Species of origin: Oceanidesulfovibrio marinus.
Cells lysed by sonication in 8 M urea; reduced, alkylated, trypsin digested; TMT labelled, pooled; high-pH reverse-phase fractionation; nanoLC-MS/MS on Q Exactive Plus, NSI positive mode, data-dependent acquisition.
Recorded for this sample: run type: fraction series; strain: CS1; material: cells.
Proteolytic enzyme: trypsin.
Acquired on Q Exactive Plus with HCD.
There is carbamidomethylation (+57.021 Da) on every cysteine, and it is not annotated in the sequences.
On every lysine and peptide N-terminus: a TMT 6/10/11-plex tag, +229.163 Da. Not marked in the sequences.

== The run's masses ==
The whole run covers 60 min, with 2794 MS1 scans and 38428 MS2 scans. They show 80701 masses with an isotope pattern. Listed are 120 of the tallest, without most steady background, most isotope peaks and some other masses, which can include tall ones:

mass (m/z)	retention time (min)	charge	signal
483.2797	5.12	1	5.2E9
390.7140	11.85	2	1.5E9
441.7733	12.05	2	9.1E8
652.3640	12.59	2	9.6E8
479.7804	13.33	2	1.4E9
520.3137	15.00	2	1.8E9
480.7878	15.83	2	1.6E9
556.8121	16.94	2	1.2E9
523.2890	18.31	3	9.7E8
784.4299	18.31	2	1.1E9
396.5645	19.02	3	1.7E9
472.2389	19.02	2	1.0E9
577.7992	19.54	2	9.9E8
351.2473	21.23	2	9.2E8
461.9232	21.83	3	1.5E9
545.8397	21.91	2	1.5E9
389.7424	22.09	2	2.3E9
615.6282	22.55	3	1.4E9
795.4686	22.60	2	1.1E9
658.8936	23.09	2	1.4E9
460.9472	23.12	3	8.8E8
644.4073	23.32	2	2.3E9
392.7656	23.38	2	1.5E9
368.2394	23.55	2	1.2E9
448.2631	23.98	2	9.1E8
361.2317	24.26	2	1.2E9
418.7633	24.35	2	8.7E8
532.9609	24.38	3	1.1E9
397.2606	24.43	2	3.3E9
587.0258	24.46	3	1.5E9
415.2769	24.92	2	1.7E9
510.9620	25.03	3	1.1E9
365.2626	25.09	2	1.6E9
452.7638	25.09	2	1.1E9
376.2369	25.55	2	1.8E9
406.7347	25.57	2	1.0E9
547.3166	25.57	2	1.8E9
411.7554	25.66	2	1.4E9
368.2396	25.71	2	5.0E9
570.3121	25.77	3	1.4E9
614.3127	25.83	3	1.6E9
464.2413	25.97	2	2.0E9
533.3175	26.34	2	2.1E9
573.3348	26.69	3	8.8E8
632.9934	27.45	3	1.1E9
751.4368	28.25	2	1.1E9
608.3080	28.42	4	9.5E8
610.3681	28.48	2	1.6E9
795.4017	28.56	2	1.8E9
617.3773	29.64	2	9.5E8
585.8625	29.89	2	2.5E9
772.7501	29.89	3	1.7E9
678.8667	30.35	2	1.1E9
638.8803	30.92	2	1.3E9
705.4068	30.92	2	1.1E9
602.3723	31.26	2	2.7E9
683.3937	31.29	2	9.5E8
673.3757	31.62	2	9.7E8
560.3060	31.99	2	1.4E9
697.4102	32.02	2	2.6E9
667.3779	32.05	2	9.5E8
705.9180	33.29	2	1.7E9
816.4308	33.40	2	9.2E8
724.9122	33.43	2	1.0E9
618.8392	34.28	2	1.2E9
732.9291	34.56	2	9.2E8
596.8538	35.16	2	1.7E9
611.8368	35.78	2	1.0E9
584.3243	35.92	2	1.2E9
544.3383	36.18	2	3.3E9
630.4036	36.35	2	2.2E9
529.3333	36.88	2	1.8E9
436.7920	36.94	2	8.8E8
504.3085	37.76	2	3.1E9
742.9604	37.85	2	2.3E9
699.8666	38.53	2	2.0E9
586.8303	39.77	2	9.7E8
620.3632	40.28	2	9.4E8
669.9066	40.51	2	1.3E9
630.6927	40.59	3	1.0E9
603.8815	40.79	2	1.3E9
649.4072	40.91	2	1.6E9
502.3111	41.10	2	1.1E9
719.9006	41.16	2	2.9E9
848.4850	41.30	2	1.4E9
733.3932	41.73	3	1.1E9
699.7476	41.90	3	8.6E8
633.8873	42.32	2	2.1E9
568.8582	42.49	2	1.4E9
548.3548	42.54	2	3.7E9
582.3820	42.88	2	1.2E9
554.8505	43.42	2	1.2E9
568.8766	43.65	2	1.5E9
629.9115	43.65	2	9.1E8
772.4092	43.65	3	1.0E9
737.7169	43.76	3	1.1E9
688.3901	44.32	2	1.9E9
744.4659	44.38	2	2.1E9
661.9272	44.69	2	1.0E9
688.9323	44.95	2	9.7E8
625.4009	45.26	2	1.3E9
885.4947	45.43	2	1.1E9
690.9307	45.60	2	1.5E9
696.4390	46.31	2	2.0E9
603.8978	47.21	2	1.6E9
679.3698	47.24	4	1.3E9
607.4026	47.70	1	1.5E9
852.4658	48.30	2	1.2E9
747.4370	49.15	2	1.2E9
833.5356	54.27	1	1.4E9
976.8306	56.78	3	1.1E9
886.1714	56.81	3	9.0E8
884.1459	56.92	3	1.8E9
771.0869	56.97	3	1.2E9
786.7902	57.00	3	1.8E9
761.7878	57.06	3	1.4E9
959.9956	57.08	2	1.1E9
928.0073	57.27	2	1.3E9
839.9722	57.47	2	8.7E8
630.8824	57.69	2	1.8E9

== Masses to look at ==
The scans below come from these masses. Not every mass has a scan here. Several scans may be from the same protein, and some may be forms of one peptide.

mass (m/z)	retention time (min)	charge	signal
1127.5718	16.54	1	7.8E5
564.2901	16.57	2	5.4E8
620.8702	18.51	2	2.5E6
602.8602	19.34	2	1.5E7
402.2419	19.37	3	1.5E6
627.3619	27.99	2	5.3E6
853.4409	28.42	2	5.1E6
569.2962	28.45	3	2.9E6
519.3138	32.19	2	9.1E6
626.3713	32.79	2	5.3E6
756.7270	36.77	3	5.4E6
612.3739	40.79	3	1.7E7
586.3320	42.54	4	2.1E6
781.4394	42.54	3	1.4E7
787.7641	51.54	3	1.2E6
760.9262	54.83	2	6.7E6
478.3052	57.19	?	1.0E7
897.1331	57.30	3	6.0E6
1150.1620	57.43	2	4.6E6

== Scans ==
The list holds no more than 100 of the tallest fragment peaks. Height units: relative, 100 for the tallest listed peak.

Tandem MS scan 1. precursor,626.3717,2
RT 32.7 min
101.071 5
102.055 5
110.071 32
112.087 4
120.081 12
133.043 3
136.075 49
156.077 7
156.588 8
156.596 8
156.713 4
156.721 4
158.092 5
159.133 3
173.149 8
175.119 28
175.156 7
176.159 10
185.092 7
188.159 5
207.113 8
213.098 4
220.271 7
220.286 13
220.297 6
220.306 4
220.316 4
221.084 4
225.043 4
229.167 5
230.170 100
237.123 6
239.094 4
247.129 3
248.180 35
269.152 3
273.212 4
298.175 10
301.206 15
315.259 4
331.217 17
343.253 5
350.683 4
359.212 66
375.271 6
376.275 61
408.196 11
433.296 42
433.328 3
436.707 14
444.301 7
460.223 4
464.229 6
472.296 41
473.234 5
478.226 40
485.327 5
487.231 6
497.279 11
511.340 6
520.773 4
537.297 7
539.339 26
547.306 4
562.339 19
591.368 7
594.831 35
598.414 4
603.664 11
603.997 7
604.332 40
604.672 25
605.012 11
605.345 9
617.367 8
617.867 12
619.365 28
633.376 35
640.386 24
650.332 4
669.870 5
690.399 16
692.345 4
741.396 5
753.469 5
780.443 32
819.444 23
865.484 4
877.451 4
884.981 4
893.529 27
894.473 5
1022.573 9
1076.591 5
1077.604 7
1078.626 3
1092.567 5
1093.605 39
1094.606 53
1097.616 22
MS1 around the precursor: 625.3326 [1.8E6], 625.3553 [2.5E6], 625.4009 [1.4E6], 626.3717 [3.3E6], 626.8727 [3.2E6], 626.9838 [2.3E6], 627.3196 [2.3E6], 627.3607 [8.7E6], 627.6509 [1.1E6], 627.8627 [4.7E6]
Suggested sequence: ELFAEGK (0.99)
Protein: Uncharacterized protein (E8L03_08125, A0ABX6NE66)
Annotation: imm. E at 102.06 | imm. F at 120.08 | cleaved tag at 230.17 | a1+ at 331.22 | b1+ at 359.21 | y1+ at 376.28 | y2+ at 433.30 | a2+ at 444.30 | b2+ at 472.30 | y3+ at 562.34 | a3+ at 591.37 | precursor-H2O++ at 617.37 | precursor-H2O++ M+1 at 617.87 | b3+ at 619.37 | y4+ at 633.38 | b4+ at 690.40 | y5+ at 780.44 | b5+ at 819.44 | y6+ at 893.53

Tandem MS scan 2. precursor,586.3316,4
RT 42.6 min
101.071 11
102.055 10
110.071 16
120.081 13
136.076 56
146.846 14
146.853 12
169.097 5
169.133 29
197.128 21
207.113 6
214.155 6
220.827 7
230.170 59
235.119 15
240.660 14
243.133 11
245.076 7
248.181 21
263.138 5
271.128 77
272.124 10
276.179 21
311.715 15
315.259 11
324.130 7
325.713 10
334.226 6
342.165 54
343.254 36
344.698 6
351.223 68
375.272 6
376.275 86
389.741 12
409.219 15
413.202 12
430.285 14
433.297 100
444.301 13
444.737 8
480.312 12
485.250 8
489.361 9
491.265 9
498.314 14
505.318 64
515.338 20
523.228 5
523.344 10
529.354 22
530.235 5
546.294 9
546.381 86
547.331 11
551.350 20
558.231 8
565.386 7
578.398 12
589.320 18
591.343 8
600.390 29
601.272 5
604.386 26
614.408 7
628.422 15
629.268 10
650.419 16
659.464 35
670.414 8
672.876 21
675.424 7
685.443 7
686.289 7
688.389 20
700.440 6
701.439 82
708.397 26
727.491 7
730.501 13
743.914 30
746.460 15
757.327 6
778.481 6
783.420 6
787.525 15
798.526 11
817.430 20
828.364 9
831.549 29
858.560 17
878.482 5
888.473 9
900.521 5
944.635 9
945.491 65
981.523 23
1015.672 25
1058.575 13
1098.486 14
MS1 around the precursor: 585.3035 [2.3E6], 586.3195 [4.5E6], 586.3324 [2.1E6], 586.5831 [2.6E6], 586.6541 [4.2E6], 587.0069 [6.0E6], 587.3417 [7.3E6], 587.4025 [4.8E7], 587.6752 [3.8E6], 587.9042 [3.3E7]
Suggested sequence: TVVAYDELEPHIAAVEK (0.99)
Protein: Ferrous iron transport protein B (feoB, A0ABX6NLI3)
Annotation: imm. E at 102.06 | imm. H at 110.07 | imm. Y at 136.08 | cleaved tag at 230.17 | y1+ at 376.28 | b2+ at 430.29 | y2+ at 505.32 | b3+ at 529.35 | y8++ at 547.33 | b4+ at 600.39 | y3+ at 604.39 | y4+ at 675.42 | y5+ at 746.46 | b6+ at 878.48

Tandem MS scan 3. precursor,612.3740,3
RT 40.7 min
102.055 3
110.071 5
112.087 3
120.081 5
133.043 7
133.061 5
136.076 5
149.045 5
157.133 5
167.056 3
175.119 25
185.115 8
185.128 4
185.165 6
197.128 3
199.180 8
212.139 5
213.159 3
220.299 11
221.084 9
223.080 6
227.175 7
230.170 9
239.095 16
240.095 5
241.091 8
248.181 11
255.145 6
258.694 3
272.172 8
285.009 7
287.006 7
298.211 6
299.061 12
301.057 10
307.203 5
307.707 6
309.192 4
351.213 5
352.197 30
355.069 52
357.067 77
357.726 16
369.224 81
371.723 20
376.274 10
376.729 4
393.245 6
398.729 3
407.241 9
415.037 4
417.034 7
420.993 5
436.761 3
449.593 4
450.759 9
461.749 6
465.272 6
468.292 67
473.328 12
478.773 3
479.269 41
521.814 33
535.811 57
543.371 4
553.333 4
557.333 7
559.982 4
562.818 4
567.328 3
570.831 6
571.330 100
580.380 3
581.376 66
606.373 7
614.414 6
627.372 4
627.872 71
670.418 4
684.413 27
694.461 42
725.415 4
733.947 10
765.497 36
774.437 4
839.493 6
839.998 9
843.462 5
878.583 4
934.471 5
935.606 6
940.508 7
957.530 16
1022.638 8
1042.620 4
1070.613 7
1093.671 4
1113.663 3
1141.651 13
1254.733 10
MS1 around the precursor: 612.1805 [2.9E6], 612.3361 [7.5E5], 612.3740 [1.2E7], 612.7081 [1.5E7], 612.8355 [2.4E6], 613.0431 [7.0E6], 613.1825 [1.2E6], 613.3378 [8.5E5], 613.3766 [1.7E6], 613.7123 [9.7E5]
Suggested sequence: RLNEASGLALIVPPR (0.99)
Protein: Ferrous iron transport protein B (feoB, A0ABX6NLI3)
Annotation: imm. E at 102.06 | imm. R-NH3 at 112.09 | int. LA-CO at 157.13 | y1+ at 175.12 | y3++ at 185.12 | int. LA at 185.13 | int. IV-CO at 185.17 | int. VP at 197.13 | int. LI-CO at 199.18 | int. IV at 213.16 | int. LI at 227.18 | cleaved tag at 230.17 | y2-NH3+ at 255.15 | y2+ at 272.17 | int. LAL at 298.21 | b3++ at 307.20 | y3-H2O+ at 351.21 | y3-NH3+ at 352.20 | y3+ at 369.22 | b4++ at 371.72 | b5-NH3++ at 398.73 | b5++ at 407.24 | b6++ at 450.76 | y4+ at 468.29 | b7++ at 479.27 | b8++ at 535.81 | b9-NH3++ at 562.82 | b9++ at 571.33 | y5+ at 581.38 | precursor-H2O+++ at 606.37 | b10++ at 627.87 | b11++ at 684.41 | y6+ at 694.46 | b12++ at 733.95 | y7+ at 765.50 | y8+ at 878.58 | y9+ at 935.61 | b7-NH3+ at 940.51 | b7+ at 957.53 | y10+ at 1022.64 | a8+ at 1042.62 | b8+ at 1070.61 | y11+ at 1093.67 | a9+ at 1113.66 | b9+ at 1141.65 | b10+ at 1254.73

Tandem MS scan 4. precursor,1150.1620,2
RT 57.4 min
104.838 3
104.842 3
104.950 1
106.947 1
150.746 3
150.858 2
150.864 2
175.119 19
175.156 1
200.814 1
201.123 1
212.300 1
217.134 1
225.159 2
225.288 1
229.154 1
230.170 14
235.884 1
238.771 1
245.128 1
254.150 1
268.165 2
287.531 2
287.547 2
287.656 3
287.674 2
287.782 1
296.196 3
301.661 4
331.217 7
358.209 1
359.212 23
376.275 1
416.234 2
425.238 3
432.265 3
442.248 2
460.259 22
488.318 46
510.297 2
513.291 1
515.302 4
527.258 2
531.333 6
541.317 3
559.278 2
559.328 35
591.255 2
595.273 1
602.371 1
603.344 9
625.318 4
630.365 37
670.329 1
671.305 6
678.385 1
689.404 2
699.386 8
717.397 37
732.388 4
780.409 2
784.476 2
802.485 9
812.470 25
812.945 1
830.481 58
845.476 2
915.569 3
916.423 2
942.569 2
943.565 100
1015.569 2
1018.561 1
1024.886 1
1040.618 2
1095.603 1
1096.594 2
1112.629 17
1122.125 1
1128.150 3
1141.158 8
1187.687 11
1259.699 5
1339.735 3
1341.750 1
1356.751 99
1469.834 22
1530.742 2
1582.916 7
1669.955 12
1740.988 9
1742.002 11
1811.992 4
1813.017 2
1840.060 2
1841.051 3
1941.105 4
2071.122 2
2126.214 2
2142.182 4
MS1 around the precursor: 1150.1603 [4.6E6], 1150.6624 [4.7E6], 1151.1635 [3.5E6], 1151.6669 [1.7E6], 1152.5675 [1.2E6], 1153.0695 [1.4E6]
Suggested sequence: ETVASLLPFPGLLEDSLLR (0.99)
Protein: Ferrous iron transport protein B (feoB, A0ABX6NLI3)
Annotation: y1+ at 175.12 | int. TV at 201.12 | int. PF-CO at 217.13 | cleaved tag at 230.17 | int. PF at 245.13 | int. PGL at 268.17 | a1+ at 331.22 | int. LPF at 358.21 | b1+ at 359.21 | a2+ at 432.27 | b2-H2O+ at 442.25 | b2+ at 460.26 | y4+ at 488.32 | a3+ at 531.33 | b3-H2O+ at 541.32 | b3+ at 559.33 | a4+ at 602.37 | y5+ at 603.34 | int. PGLLED at 625.32 | b4+ at 630.37 | a5+ at 689.40 | b5-H2O+ at 699.39 | b5+ at 717.40 | y6+ at 732.39 | a6+ at 802.49 | b6-H2O+ at 812.47 | b6+ at 830.48 | y7+ at 845.48 | a7+ at 915.57 | b7+ at 943.57 | y9+ at 1015.57 | b8+ at 1040.62 | y10-NH3+ at 1095.60 | y10+ at 1112.63 | precursor-H2O++ at 1141.16 | b9+ at 1187.69 | y11+ at 1259.70 | y12-NH3+ at 1339.74 | b11+ at 1341.75 | y12+ at 1356.75 | y13+ at 1469.83 | y14+ at 1582.92 | y15+ at 1669.96 | y16+ at 1740.99 | y16+ M+1 at 1742.00 | b15+ at 1811.99 | y17+ at 1840.06 | y17+ M+1 at 1841.05 | y18+ at 1941.11

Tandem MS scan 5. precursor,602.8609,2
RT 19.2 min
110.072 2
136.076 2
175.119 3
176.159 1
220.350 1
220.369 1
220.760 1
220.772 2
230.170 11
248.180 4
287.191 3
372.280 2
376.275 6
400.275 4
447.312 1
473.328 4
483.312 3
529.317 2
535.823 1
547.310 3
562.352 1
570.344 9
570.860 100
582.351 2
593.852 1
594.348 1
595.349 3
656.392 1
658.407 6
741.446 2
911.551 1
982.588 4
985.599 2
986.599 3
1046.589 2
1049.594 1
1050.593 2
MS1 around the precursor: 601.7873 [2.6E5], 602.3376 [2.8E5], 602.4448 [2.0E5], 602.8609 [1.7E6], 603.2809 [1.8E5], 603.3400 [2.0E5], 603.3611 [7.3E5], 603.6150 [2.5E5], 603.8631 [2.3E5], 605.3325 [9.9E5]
Suggested sequence: GLM[+15.9949]PNAK (0.90)
Protein: Large ribosomal subunit protein uL1 (rplA, A0A6P1ZIH1)
Annotation: cleaved tag at 230.17 | b1+ at 287.19 | a2+ at 372.28 | y1+ at 376.28 | b2+ at 400.28 | y2+ at 447.31 | b3-CH4SO+ at 483.31 | b3+ at 547.31 | precursor-CH4SO++ at 570.86 | precursor-H2O++ at 593.85 | precursor-NH3++ at 594.35 | y4+ at 658.41 | y5-CH4SO+ at 741.45

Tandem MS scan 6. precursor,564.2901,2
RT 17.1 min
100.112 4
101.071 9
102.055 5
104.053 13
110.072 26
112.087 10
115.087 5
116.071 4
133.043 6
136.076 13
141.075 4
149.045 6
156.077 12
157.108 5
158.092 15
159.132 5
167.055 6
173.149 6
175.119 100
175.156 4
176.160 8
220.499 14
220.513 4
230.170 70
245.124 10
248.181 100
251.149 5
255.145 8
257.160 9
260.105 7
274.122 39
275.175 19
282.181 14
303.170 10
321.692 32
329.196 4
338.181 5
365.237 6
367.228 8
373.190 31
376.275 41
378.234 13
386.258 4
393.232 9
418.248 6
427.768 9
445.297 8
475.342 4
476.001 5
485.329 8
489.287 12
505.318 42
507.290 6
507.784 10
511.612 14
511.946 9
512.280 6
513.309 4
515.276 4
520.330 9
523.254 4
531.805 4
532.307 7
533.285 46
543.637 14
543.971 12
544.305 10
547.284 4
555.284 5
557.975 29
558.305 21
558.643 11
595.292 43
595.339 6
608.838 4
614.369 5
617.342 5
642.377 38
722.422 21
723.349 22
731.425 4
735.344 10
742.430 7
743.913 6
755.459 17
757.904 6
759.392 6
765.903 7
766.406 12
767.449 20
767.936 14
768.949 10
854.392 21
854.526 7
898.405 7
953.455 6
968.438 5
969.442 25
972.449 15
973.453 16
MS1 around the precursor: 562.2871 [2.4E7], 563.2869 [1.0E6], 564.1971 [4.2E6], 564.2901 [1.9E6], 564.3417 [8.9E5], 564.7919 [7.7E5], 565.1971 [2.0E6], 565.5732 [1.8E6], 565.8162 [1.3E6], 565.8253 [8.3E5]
Suggested sequence: YSDQMVR (0.95)
Protein: Large ribosomal subunit protein uL1 (rplA, A0A6P1ZIH1)
Annotation: imm. Q at 101.07 | imm. M at 104.05 | imm. R-NH3 at 112.09 | imm. Y at 136.08 | y1-H2O+ at 157.11 | y1-NH3+ at 158.09 | y1+ at 175.12 | cleaved tag at 230.17 | y2-NH3+ at 257.16 | a1+ at 365.24 | b1+ at 393.23 | y4-H2O+ at 515.28 | y4+ at 533.29 | precursor-H2O++ at 555.28 | b3+ at 595.29 | b4+ at 723.35 | y6+ at 735.34 | b5+ at 854.39 | b6+ at 953.46

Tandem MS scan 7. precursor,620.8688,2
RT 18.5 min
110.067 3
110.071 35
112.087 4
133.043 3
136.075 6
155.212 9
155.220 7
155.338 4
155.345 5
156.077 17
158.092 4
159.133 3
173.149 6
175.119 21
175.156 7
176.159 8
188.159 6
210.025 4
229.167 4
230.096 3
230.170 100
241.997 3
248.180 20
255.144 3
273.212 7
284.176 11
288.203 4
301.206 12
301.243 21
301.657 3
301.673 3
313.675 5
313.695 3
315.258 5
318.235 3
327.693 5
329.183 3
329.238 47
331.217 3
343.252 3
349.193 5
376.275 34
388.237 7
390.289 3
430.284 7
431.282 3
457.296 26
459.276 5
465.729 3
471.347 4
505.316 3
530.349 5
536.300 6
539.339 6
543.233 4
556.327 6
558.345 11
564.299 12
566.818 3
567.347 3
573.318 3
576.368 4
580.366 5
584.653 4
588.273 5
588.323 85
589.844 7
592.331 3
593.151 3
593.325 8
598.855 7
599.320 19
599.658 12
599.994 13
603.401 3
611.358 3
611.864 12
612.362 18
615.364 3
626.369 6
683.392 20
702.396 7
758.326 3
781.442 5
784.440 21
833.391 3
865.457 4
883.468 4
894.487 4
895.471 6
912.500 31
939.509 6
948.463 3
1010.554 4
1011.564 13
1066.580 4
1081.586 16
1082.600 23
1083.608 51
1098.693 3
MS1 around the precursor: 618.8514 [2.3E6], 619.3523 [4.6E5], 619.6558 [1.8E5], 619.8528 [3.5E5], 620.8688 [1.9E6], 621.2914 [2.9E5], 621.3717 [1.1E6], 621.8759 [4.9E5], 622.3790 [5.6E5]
Suggested sequence: VQTGSYK (0.99)
Protein: Ferrous iron transport protein B (feoB, A0ABX6NLI3)
Annotation: imm. Y at 136.08 | cleaved tag at 230.17 | a1+ at 301.24 | b1+ at 329.24 | y1+ at 376.28 | b2+ at 457.30 | a3+ at 530.35 | y2+ at 539.34 | b3+ at 558.35 | precursor-H2O++ at 611.86 | precursor-NH3++ at 612.36 | b4+ at 615.36 | y3+ at 626.37 | y4+ at 683.39 | b5+ at 702.40 | y5+ at 784.44 | b6+ at 865.46 | y6-H2O+ at 894.49 | y6-NH3+ at 895.47 | y6+ at 912.50

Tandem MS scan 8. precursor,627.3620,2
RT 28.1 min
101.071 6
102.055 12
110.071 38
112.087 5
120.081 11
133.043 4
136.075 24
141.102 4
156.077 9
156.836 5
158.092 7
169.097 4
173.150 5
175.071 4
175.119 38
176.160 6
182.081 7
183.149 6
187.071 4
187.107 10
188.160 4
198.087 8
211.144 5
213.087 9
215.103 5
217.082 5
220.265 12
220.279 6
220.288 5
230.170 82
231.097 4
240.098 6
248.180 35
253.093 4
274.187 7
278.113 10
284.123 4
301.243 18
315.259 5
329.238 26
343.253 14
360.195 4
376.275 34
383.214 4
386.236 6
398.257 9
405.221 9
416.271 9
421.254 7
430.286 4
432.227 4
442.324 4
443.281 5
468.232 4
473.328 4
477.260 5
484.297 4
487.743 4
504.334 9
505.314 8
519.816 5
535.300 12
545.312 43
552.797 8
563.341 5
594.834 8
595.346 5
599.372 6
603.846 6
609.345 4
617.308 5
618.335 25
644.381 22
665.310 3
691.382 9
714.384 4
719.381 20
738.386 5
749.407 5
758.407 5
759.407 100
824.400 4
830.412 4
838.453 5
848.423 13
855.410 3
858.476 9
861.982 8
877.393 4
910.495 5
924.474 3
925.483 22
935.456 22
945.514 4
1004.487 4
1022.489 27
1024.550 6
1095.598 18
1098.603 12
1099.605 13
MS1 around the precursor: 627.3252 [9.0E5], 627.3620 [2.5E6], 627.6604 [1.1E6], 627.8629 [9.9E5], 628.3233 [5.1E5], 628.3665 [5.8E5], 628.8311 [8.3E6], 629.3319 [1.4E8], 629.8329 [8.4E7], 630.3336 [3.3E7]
Suggested sequence: VSFGQ[+0.9840]EK (0.50)
Protein: Large ribosomal subunit protein uL1 (rplA, A0A6P1ZIH1), if the peptide is right
Annotation: imm. E at 102.06 | imm. F at 120.08 | cleaved tag at 230.17 | a1+ at 301.24 | b1+ at 329.24 | y1+ at 376.28 | b2-H2O+ at 398.26 | b2+ at 416.27 | y2+ at 505.31 | b3+ at 563.34 | y4+ at 691.38 | b5+ at 749.41 | y5+ at 838.45 | y6+ at 925.48

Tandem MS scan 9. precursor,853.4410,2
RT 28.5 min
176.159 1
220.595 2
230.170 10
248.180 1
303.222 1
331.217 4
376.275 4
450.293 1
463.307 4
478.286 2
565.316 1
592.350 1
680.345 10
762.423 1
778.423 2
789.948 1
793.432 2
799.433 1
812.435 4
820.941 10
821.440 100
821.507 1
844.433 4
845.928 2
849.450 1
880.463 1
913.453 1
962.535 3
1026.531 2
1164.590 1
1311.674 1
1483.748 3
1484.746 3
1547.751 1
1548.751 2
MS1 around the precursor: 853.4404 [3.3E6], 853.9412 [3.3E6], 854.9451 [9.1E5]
Suggested sequence: TFSDLSSM[+15.9949]ESK (0.99)
Protein: Flagellar protein FliL (E8L03_14205, A0ABX6NM83)
Annotation: cleaved tag at 230.17 | a1+ at 303.22 | b1+ at 331.22 | y1+ at 376.28 | a2+ at 450.29 | y2+ at 463.31 | b2+ at 478.29 | b3+ at 565.32 | y3+ at 592.35 | b4+ at 680.35 | y5-CH4SO+ at 762.42 | b5+ at 793.43 | precursor-CH4SO++ at 821.44 | precursor-H2O++ at 844.43 | y6-CH4SO+ at 849.45 | b6+ at 880.46 | y6+ at 913.45 | y7-CH4SO+ at 962.54 | y7+ at 1026.53 | y9-CH4SO+ at 1164.59

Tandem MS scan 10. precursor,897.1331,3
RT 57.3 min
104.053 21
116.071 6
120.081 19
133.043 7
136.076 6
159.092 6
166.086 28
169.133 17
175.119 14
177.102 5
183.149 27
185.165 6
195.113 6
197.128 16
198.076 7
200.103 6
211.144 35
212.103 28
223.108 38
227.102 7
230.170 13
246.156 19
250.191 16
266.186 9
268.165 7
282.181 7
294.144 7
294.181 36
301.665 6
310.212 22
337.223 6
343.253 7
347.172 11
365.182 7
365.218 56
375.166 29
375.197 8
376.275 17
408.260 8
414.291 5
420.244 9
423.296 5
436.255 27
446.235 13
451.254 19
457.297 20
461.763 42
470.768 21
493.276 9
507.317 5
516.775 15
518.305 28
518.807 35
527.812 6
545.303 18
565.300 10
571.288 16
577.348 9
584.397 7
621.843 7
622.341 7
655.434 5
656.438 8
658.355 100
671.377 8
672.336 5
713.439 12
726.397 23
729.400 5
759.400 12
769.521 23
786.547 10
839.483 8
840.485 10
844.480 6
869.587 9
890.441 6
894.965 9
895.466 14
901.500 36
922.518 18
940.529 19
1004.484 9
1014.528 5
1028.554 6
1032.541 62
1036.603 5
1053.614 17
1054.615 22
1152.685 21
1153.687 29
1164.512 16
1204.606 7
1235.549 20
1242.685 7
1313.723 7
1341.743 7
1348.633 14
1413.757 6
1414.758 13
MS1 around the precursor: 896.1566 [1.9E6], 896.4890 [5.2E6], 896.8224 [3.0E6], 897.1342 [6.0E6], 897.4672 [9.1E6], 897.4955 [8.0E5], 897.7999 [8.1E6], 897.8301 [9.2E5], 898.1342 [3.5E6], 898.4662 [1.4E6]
Suggested sequence: QLLEMGMPLVLACNMVDVAEAR (0.98)
Protein: Ferrous iron transport protein B (feoB, A0ABX6NLI3)
Annotation: imm. M at 104.05 | imm. C(cam) at 133.04 | y1+ at 175.12 | cleaved tag at 230.17 | y2+ at 246.16 | int. PLV at 310.21 | y3+ at 375.20 | int. PLVL at 423.30 | y4+ at 446.24 | y5+ at 545.30 | b3+ at 584.40 | b4+ at 713.44 | y7+ at 759.40 | b5+ at 844.48 | y8+ at 890.44 | b6+ at 901.50 | y9+ at 1004.48 | b7-H2O+ at 1014.53 | b7+ at 1032.54 | y10+ at 1164.51 | y11+ at 1235.55 | b9+ at 1242.69 | b10+ at 1341.74 | y12+ at 1348.63

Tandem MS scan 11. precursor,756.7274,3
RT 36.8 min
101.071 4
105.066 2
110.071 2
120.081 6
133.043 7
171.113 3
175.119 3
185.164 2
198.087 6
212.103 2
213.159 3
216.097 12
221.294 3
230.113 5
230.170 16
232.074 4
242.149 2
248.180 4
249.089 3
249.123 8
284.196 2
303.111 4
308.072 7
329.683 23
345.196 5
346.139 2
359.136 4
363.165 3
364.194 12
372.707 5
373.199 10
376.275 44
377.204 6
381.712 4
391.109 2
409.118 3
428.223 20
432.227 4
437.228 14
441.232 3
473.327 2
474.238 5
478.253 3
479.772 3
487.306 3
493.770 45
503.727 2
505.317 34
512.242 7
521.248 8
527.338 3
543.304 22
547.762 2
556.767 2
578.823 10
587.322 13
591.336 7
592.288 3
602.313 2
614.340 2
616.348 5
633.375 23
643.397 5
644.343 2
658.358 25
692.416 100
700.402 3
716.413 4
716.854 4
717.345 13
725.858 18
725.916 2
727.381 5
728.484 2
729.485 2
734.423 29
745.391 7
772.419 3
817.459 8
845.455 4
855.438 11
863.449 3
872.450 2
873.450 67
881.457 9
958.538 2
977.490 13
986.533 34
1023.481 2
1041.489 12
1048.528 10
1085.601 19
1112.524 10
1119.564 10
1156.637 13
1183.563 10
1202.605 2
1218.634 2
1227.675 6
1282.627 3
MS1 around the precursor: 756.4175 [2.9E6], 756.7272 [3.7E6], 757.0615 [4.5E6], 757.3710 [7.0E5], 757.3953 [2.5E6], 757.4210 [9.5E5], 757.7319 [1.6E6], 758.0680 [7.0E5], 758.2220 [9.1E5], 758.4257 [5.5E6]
Suggested sequence: DELASQIVAACM[+15.9949]TQEK (0.99)
Protein: Ferrous iron transport protein B (feoB, A0ABX6NLI3)
Annotation: imm. Q at 101.07 | imm. C(cam) at 133.04 | int. VA at 171.11 | int. IV-CO at 185.16 | int. SQ-H2O at 198.09 | int. TQ-H2O at 212.10 | int. IV at 213.16 | int. SQ at 216.10 | int. TQ at 230.11 | cleaved tag at 230.17 | int. AC at 232.07 | int. QI at 242.15 | int. M[+15.9949]T at 249.09 | int. IVA at 284.20 | int. AAC at 303.11 | int. CM[+15.9949] at 308.07 | b1+ at 345.20 | y1+ at 376.28 | int. CM[+15.9949]T-H2O at 391.11 | int. CM[+15.9949]T at 409.12 | y5-H2O++ at 432.23 | y5++ at 441.23 | b2+ at 474.24 | y2-H2O+ at 487.31 | y2+ at 505.32 | y6-H2O++ at 512.24 | y6++ at 521.25 | y7-H2O++ at 547.76 | y7++ at 556.77 | b3+ at 587.32 | y8++ at 592.29 | y3-NH3+ at 616.35 | y3+ at 633.38 | b4+ at 658.36 | y4-H2O+ at 716.41 | b5-H2O+ at 727.38 | y4+ at 734.42 | b5+ at 745.39 | y5-CH4SO+ at 817.46 | a6+ at 845.46 | b6-H2O+ at 855.44 | y5-H2O+ at 863.45 | b6+ at 873.45 | y5+ at 881.46 | a7+ at 958.54 | y6-CH4SO+ at 977.49 | b7+ at 986.53 | y6-H2O+ at 1023.48 | y6+ at 1041.49 | y7-CH4SO+ at 1048.53 | b8+ at 1085.60 | y7+ at 1112.52 | y8-CH4SO+ at 1119.56 | b9+ at 1156.64 | y8+ at 1183.56 | y9-CH4SO+ at 1218.63 | b10+ at 1227.68 | y9+ at 1282.63

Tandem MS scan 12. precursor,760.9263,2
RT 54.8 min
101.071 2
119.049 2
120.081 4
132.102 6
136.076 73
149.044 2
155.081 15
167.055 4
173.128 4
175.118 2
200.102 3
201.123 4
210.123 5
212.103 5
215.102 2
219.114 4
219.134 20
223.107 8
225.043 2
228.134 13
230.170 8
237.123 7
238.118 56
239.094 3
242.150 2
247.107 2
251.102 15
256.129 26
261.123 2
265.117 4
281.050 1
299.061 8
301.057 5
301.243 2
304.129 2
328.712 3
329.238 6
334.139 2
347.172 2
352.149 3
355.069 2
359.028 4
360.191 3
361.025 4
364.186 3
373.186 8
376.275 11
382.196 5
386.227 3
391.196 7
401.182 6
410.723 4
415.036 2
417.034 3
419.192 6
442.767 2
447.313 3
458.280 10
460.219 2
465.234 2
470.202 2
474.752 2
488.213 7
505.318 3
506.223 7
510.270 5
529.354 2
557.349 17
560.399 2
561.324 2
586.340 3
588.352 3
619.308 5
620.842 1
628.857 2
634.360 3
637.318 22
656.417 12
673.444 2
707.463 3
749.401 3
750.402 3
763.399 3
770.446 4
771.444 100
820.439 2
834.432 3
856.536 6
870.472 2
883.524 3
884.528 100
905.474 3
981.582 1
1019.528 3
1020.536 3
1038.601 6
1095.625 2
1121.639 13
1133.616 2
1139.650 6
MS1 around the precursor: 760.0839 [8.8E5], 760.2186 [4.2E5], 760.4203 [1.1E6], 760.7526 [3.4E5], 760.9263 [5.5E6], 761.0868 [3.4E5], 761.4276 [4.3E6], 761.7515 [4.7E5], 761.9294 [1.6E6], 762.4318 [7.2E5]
Suggested sequence: VEVVDLPGTYSL (0.99)
Protein: Ferrous iron transport protein B (feoB, A0ABX6NLI3)
Annotation: y1+ at 132.10 | imm. Y at 136.08 | int. PG at 155.08 | y2-H2O+ at 201.12 | int. VD at 215.10 | y2+ at 219.13 | int. YS-CO at 223.11 | cleaved tag at 230.17 | int. TY-CO at 237.12 | int. PGT-H2O at 238.12 | int. TY-H2O at 247.11 | int. YS at 251.10 | int. PGT at 256.13 | int. TY at 265.12 | a1+ at 301.24 | b1+ at 329.24 | int. TYS-H2O at 334.14 | int. TYS at 352.15 | y3-H2O+ at 364.19 | y3+ at 382.20 | int. PGTY at 419.19 | b2+ at 458.28 | y4-H2O+ at 465.23 | int. PGTYS at 506.22 | a3+ at 529.35 | b3+ at 557.35 | y6-H2O+ at 619.31 | y6+ at 637.32 | b4+ at 656.42 | y7+ at 750.40 | b5+ at 771.44 | a6+ at 856.54 | b6+ at 884.53 | b7+ at 981.58 | b8+ at 1038.60 | b9-H2O+ at 1121.64 | b9+ at 1139.65

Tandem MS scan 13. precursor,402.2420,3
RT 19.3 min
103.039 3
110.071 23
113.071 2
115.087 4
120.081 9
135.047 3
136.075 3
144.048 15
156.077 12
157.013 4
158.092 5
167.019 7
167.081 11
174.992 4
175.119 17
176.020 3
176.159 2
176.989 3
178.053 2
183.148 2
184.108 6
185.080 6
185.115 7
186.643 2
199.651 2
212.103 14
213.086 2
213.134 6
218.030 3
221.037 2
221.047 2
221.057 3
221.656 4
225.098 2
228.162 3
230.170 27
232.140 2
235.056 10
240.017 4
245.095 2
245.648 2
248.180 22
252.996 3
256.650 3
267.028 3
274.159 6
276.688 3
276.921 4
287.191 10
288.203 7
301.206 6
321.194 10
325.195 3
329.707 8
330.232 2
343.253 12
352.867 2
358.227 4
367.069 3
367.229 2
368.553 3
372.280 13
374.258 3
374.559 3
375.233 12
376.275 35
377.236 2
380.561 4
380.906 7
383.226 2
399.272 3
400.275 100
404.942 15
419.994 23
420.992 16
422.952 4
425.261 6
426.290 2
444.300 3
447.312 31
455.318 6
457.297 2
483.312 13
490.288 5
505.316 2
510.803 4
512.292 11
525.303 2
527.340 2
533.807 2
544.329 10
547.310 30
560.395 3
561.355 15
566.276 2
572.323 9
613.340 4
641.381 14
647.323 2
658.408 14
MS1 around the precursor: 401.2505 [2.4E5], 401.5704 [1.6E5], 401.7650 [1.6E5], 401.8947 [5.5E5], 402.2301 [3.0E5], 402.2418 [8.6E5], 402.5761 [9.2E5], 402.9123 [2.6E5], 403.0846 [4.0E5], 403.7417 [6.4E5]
Same neutral mass as scan 5, in a different charge state and at about the same time. Shared peaks include scan 5's b1+, b2+, b3+, y1+, y2+ and y4+.
Suggested sequence: GLM[+15.9949]PNAK (0.99)
Protein: Large ribosomal subunit protein uL1 (rplA, A0A6P1ZIH1)
Annotation: cleaved tag at 230.17 | b1+ at 287.19 | y4-NH3++ at 321.19 | y4++ at 329.71 | a2+ at 372.28 | y1+ at 376.28 | precursor-CH4SO+++ at 380.91 | b2+ at 400.28 | y2+ at 447.31 | b3-CH4SO+ at 483.31 | y3-NH3+ at 544.33 | b3+ at 547.31 | y3+ at 561.36 | y4-NH3+ at 641.38 | y4+ at 658.41

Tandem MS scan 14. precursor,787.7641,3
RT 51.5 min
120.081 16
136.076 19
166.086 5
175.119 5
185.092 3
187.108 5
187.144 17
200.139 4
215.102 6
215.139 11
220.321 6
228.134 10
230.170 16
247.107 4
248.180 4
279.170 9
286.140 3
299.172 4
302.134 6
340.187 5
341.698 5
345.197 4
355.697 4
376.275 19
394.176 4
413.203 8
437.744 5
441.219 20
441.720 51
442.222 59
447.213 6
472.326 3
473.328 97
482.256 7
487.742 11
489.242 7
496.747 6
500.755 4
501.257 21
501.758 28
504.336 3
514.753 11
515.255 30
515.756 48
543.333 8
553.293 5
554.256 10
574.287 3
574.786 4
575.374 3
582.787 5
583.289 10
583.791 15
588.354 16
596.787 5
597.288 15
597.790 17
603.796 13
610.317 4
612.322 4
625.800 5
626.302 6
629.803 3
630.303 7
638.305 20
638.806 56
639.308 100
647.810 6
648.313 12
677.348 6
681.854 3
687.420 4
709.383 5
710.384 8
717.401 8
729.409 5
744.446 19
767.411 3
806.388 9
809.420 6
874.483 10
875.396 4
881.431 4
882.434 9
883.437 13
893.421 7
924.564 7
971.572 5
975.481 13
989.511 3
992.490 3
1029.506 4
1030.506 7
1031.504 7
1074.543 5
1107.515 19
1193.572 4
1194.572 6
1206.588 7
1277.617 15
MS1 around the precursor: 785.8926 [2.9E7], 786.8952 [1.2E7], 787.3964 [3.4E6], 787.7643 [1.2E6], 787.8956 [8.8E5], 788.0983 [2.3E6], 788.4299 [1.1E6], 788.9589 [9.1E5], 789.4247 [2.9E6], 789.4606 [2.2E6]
Suggested sequence: ANFDESVDVAINLGVDPK (0.99)
Protein: Large ribosomal subunit protein uL1 (rplA, A0A6P1ZIH1)
Annotation: imm. F at 120.08 | cleaved tag at 230.17 | int. DVA at 286.14 | int. AIN at 299.17 | int. SVD at 302.13 | y1+ at 376.28 | y2+ at 473.33 | y3+ at 588.35 | b4+ at 677.35 | y4+ at 687.42 | y5+ at 744.45 | b5+ at 806.39 | b6+ at 893.42 | y7+ at 971.57 | b7+ at 992.49 | b8+ at 1107.52 | b9+ at 1206.59 | b10+ at 1277.62

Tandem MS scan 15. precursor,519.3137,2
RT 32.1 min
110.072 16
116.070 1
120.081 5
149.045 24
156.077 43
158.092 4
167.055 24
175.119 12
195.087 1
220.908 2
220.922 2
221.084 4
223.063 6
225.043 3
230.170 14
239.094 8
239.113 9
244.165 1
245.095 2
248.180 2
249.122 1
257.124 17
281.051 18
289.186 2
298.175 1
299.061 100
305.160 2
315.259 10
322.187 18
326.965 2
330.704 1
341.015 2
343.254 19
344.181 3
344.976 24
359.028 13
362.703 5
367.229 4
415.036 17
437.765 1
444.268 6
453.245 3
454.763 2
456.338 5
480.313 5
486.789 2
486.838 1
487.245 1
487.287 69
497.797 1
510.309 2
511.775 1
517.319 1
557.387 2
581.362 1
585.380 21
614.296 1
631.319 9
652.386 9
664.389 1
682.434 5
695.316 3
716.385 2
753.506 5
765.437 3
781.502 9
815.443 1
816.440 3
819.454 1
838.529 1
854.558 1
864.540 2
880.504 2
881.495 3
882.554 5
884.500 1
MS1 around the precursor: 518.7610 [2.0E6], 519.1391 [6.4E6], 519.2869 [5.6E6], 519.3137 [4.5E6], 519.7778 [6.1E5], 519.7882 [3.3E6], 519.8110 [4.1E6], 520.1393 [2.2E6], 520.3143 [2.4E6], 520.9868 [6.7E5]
Suggested sequence: LLEPVTH (0.98)
Protein: Ferrous iron transport protein B (feoB, A0ABX6NLI3)
Annotation: imm. H at 110.07 | y1+ at 156.08 | cleaved tag at 230.17 | y2-H2O+ at 239.11 | y2+ at 257.12 | int. PVT at 298.18 | a1+ at 315.26 | b1+ at 343.25 | y4+ at 453.25 | b2+ at 456.34 | precursor-H2O++ at 510.31 | a3+ at 557.39 | b3+ at 585.38 | b4+ at 682.43 | a5+ at 753.51 | b5+ at 781.50 | a6+ at 854.56 | b6-H2O+ at 864.54 | b6+ at 882.55

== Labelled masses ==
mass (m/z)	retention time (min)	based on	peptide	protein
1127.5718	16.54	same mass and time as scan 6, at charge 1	YSDQMVR	rplA
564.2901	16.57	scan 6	YSDQMVR	rplA
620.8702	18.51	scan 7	VQTGSYK	feoB
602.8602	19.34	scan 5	GLM[+15.9949]PNAK	rplA
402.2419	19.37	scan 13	GLM[+15.9949]PNAK	rplA
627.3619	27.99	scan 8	VSFGQ[+0.9840]EK (only a guess)	rplA, if the peptide is right
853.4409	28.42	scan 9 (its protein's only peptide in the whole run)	TFSDLSSM[+15.9949]ESK	Flagellar protein FliL (A0ABX6NM83) (rests on one peptide)
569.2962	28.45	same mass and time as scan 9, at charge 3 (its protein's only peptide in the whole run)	TFSDLSSM[+15.9949]ESK	Flagellar protein FliL (A0ABX6NM83) (rests on one peptide)
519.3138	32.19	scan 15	LLEPVTH	feoB
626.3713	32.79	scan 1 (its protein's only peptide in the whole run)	ELFAEGK	Uncharacterized protein (A0ABX6NE66) (rests on one peptide)
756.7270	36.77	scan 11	DELASQIVAACM[+15.9949]TQEK	feoB
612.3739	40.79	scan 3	RLNEASGLALIVPPR	feoB
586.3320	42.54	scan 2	TVVAYDELEPHIAAVEK	feoB
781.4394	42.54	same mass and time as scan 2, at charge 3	TVVAYDELEPHIAAVEK	feoB
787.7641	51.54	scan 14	ANFDESVDVAINLGVDPK	rplA
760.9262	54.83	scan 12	VEVVDLPGTYSL	feoB
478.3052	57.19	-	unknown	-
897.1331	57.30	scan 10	QLLEMGMPLVLACNMVDVAEAR	feoB
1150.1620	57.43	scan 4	ETVASLLPFPGLLEDSLLR	feoB

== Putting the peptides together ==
- Scans 2, 3, 4, 7, 10, 11, 12 and 15: 8 peptides of Ferrous iron transport protein B (feoB, A0ABX6NLI3). These scans cover residues 55-66, 106-127, 177-208, 263-278, 333-351, 675-681 and 761-767 of its 835 residues.
- Scans 5, 6, 13 and 14: 3 peptides of Large ribosomal subunit protein uL1 (rplA, A0A6P1ZIH1). These scans cover residues 35-59 and 134-140 of its 234 residues. Scan 8 may belong here too.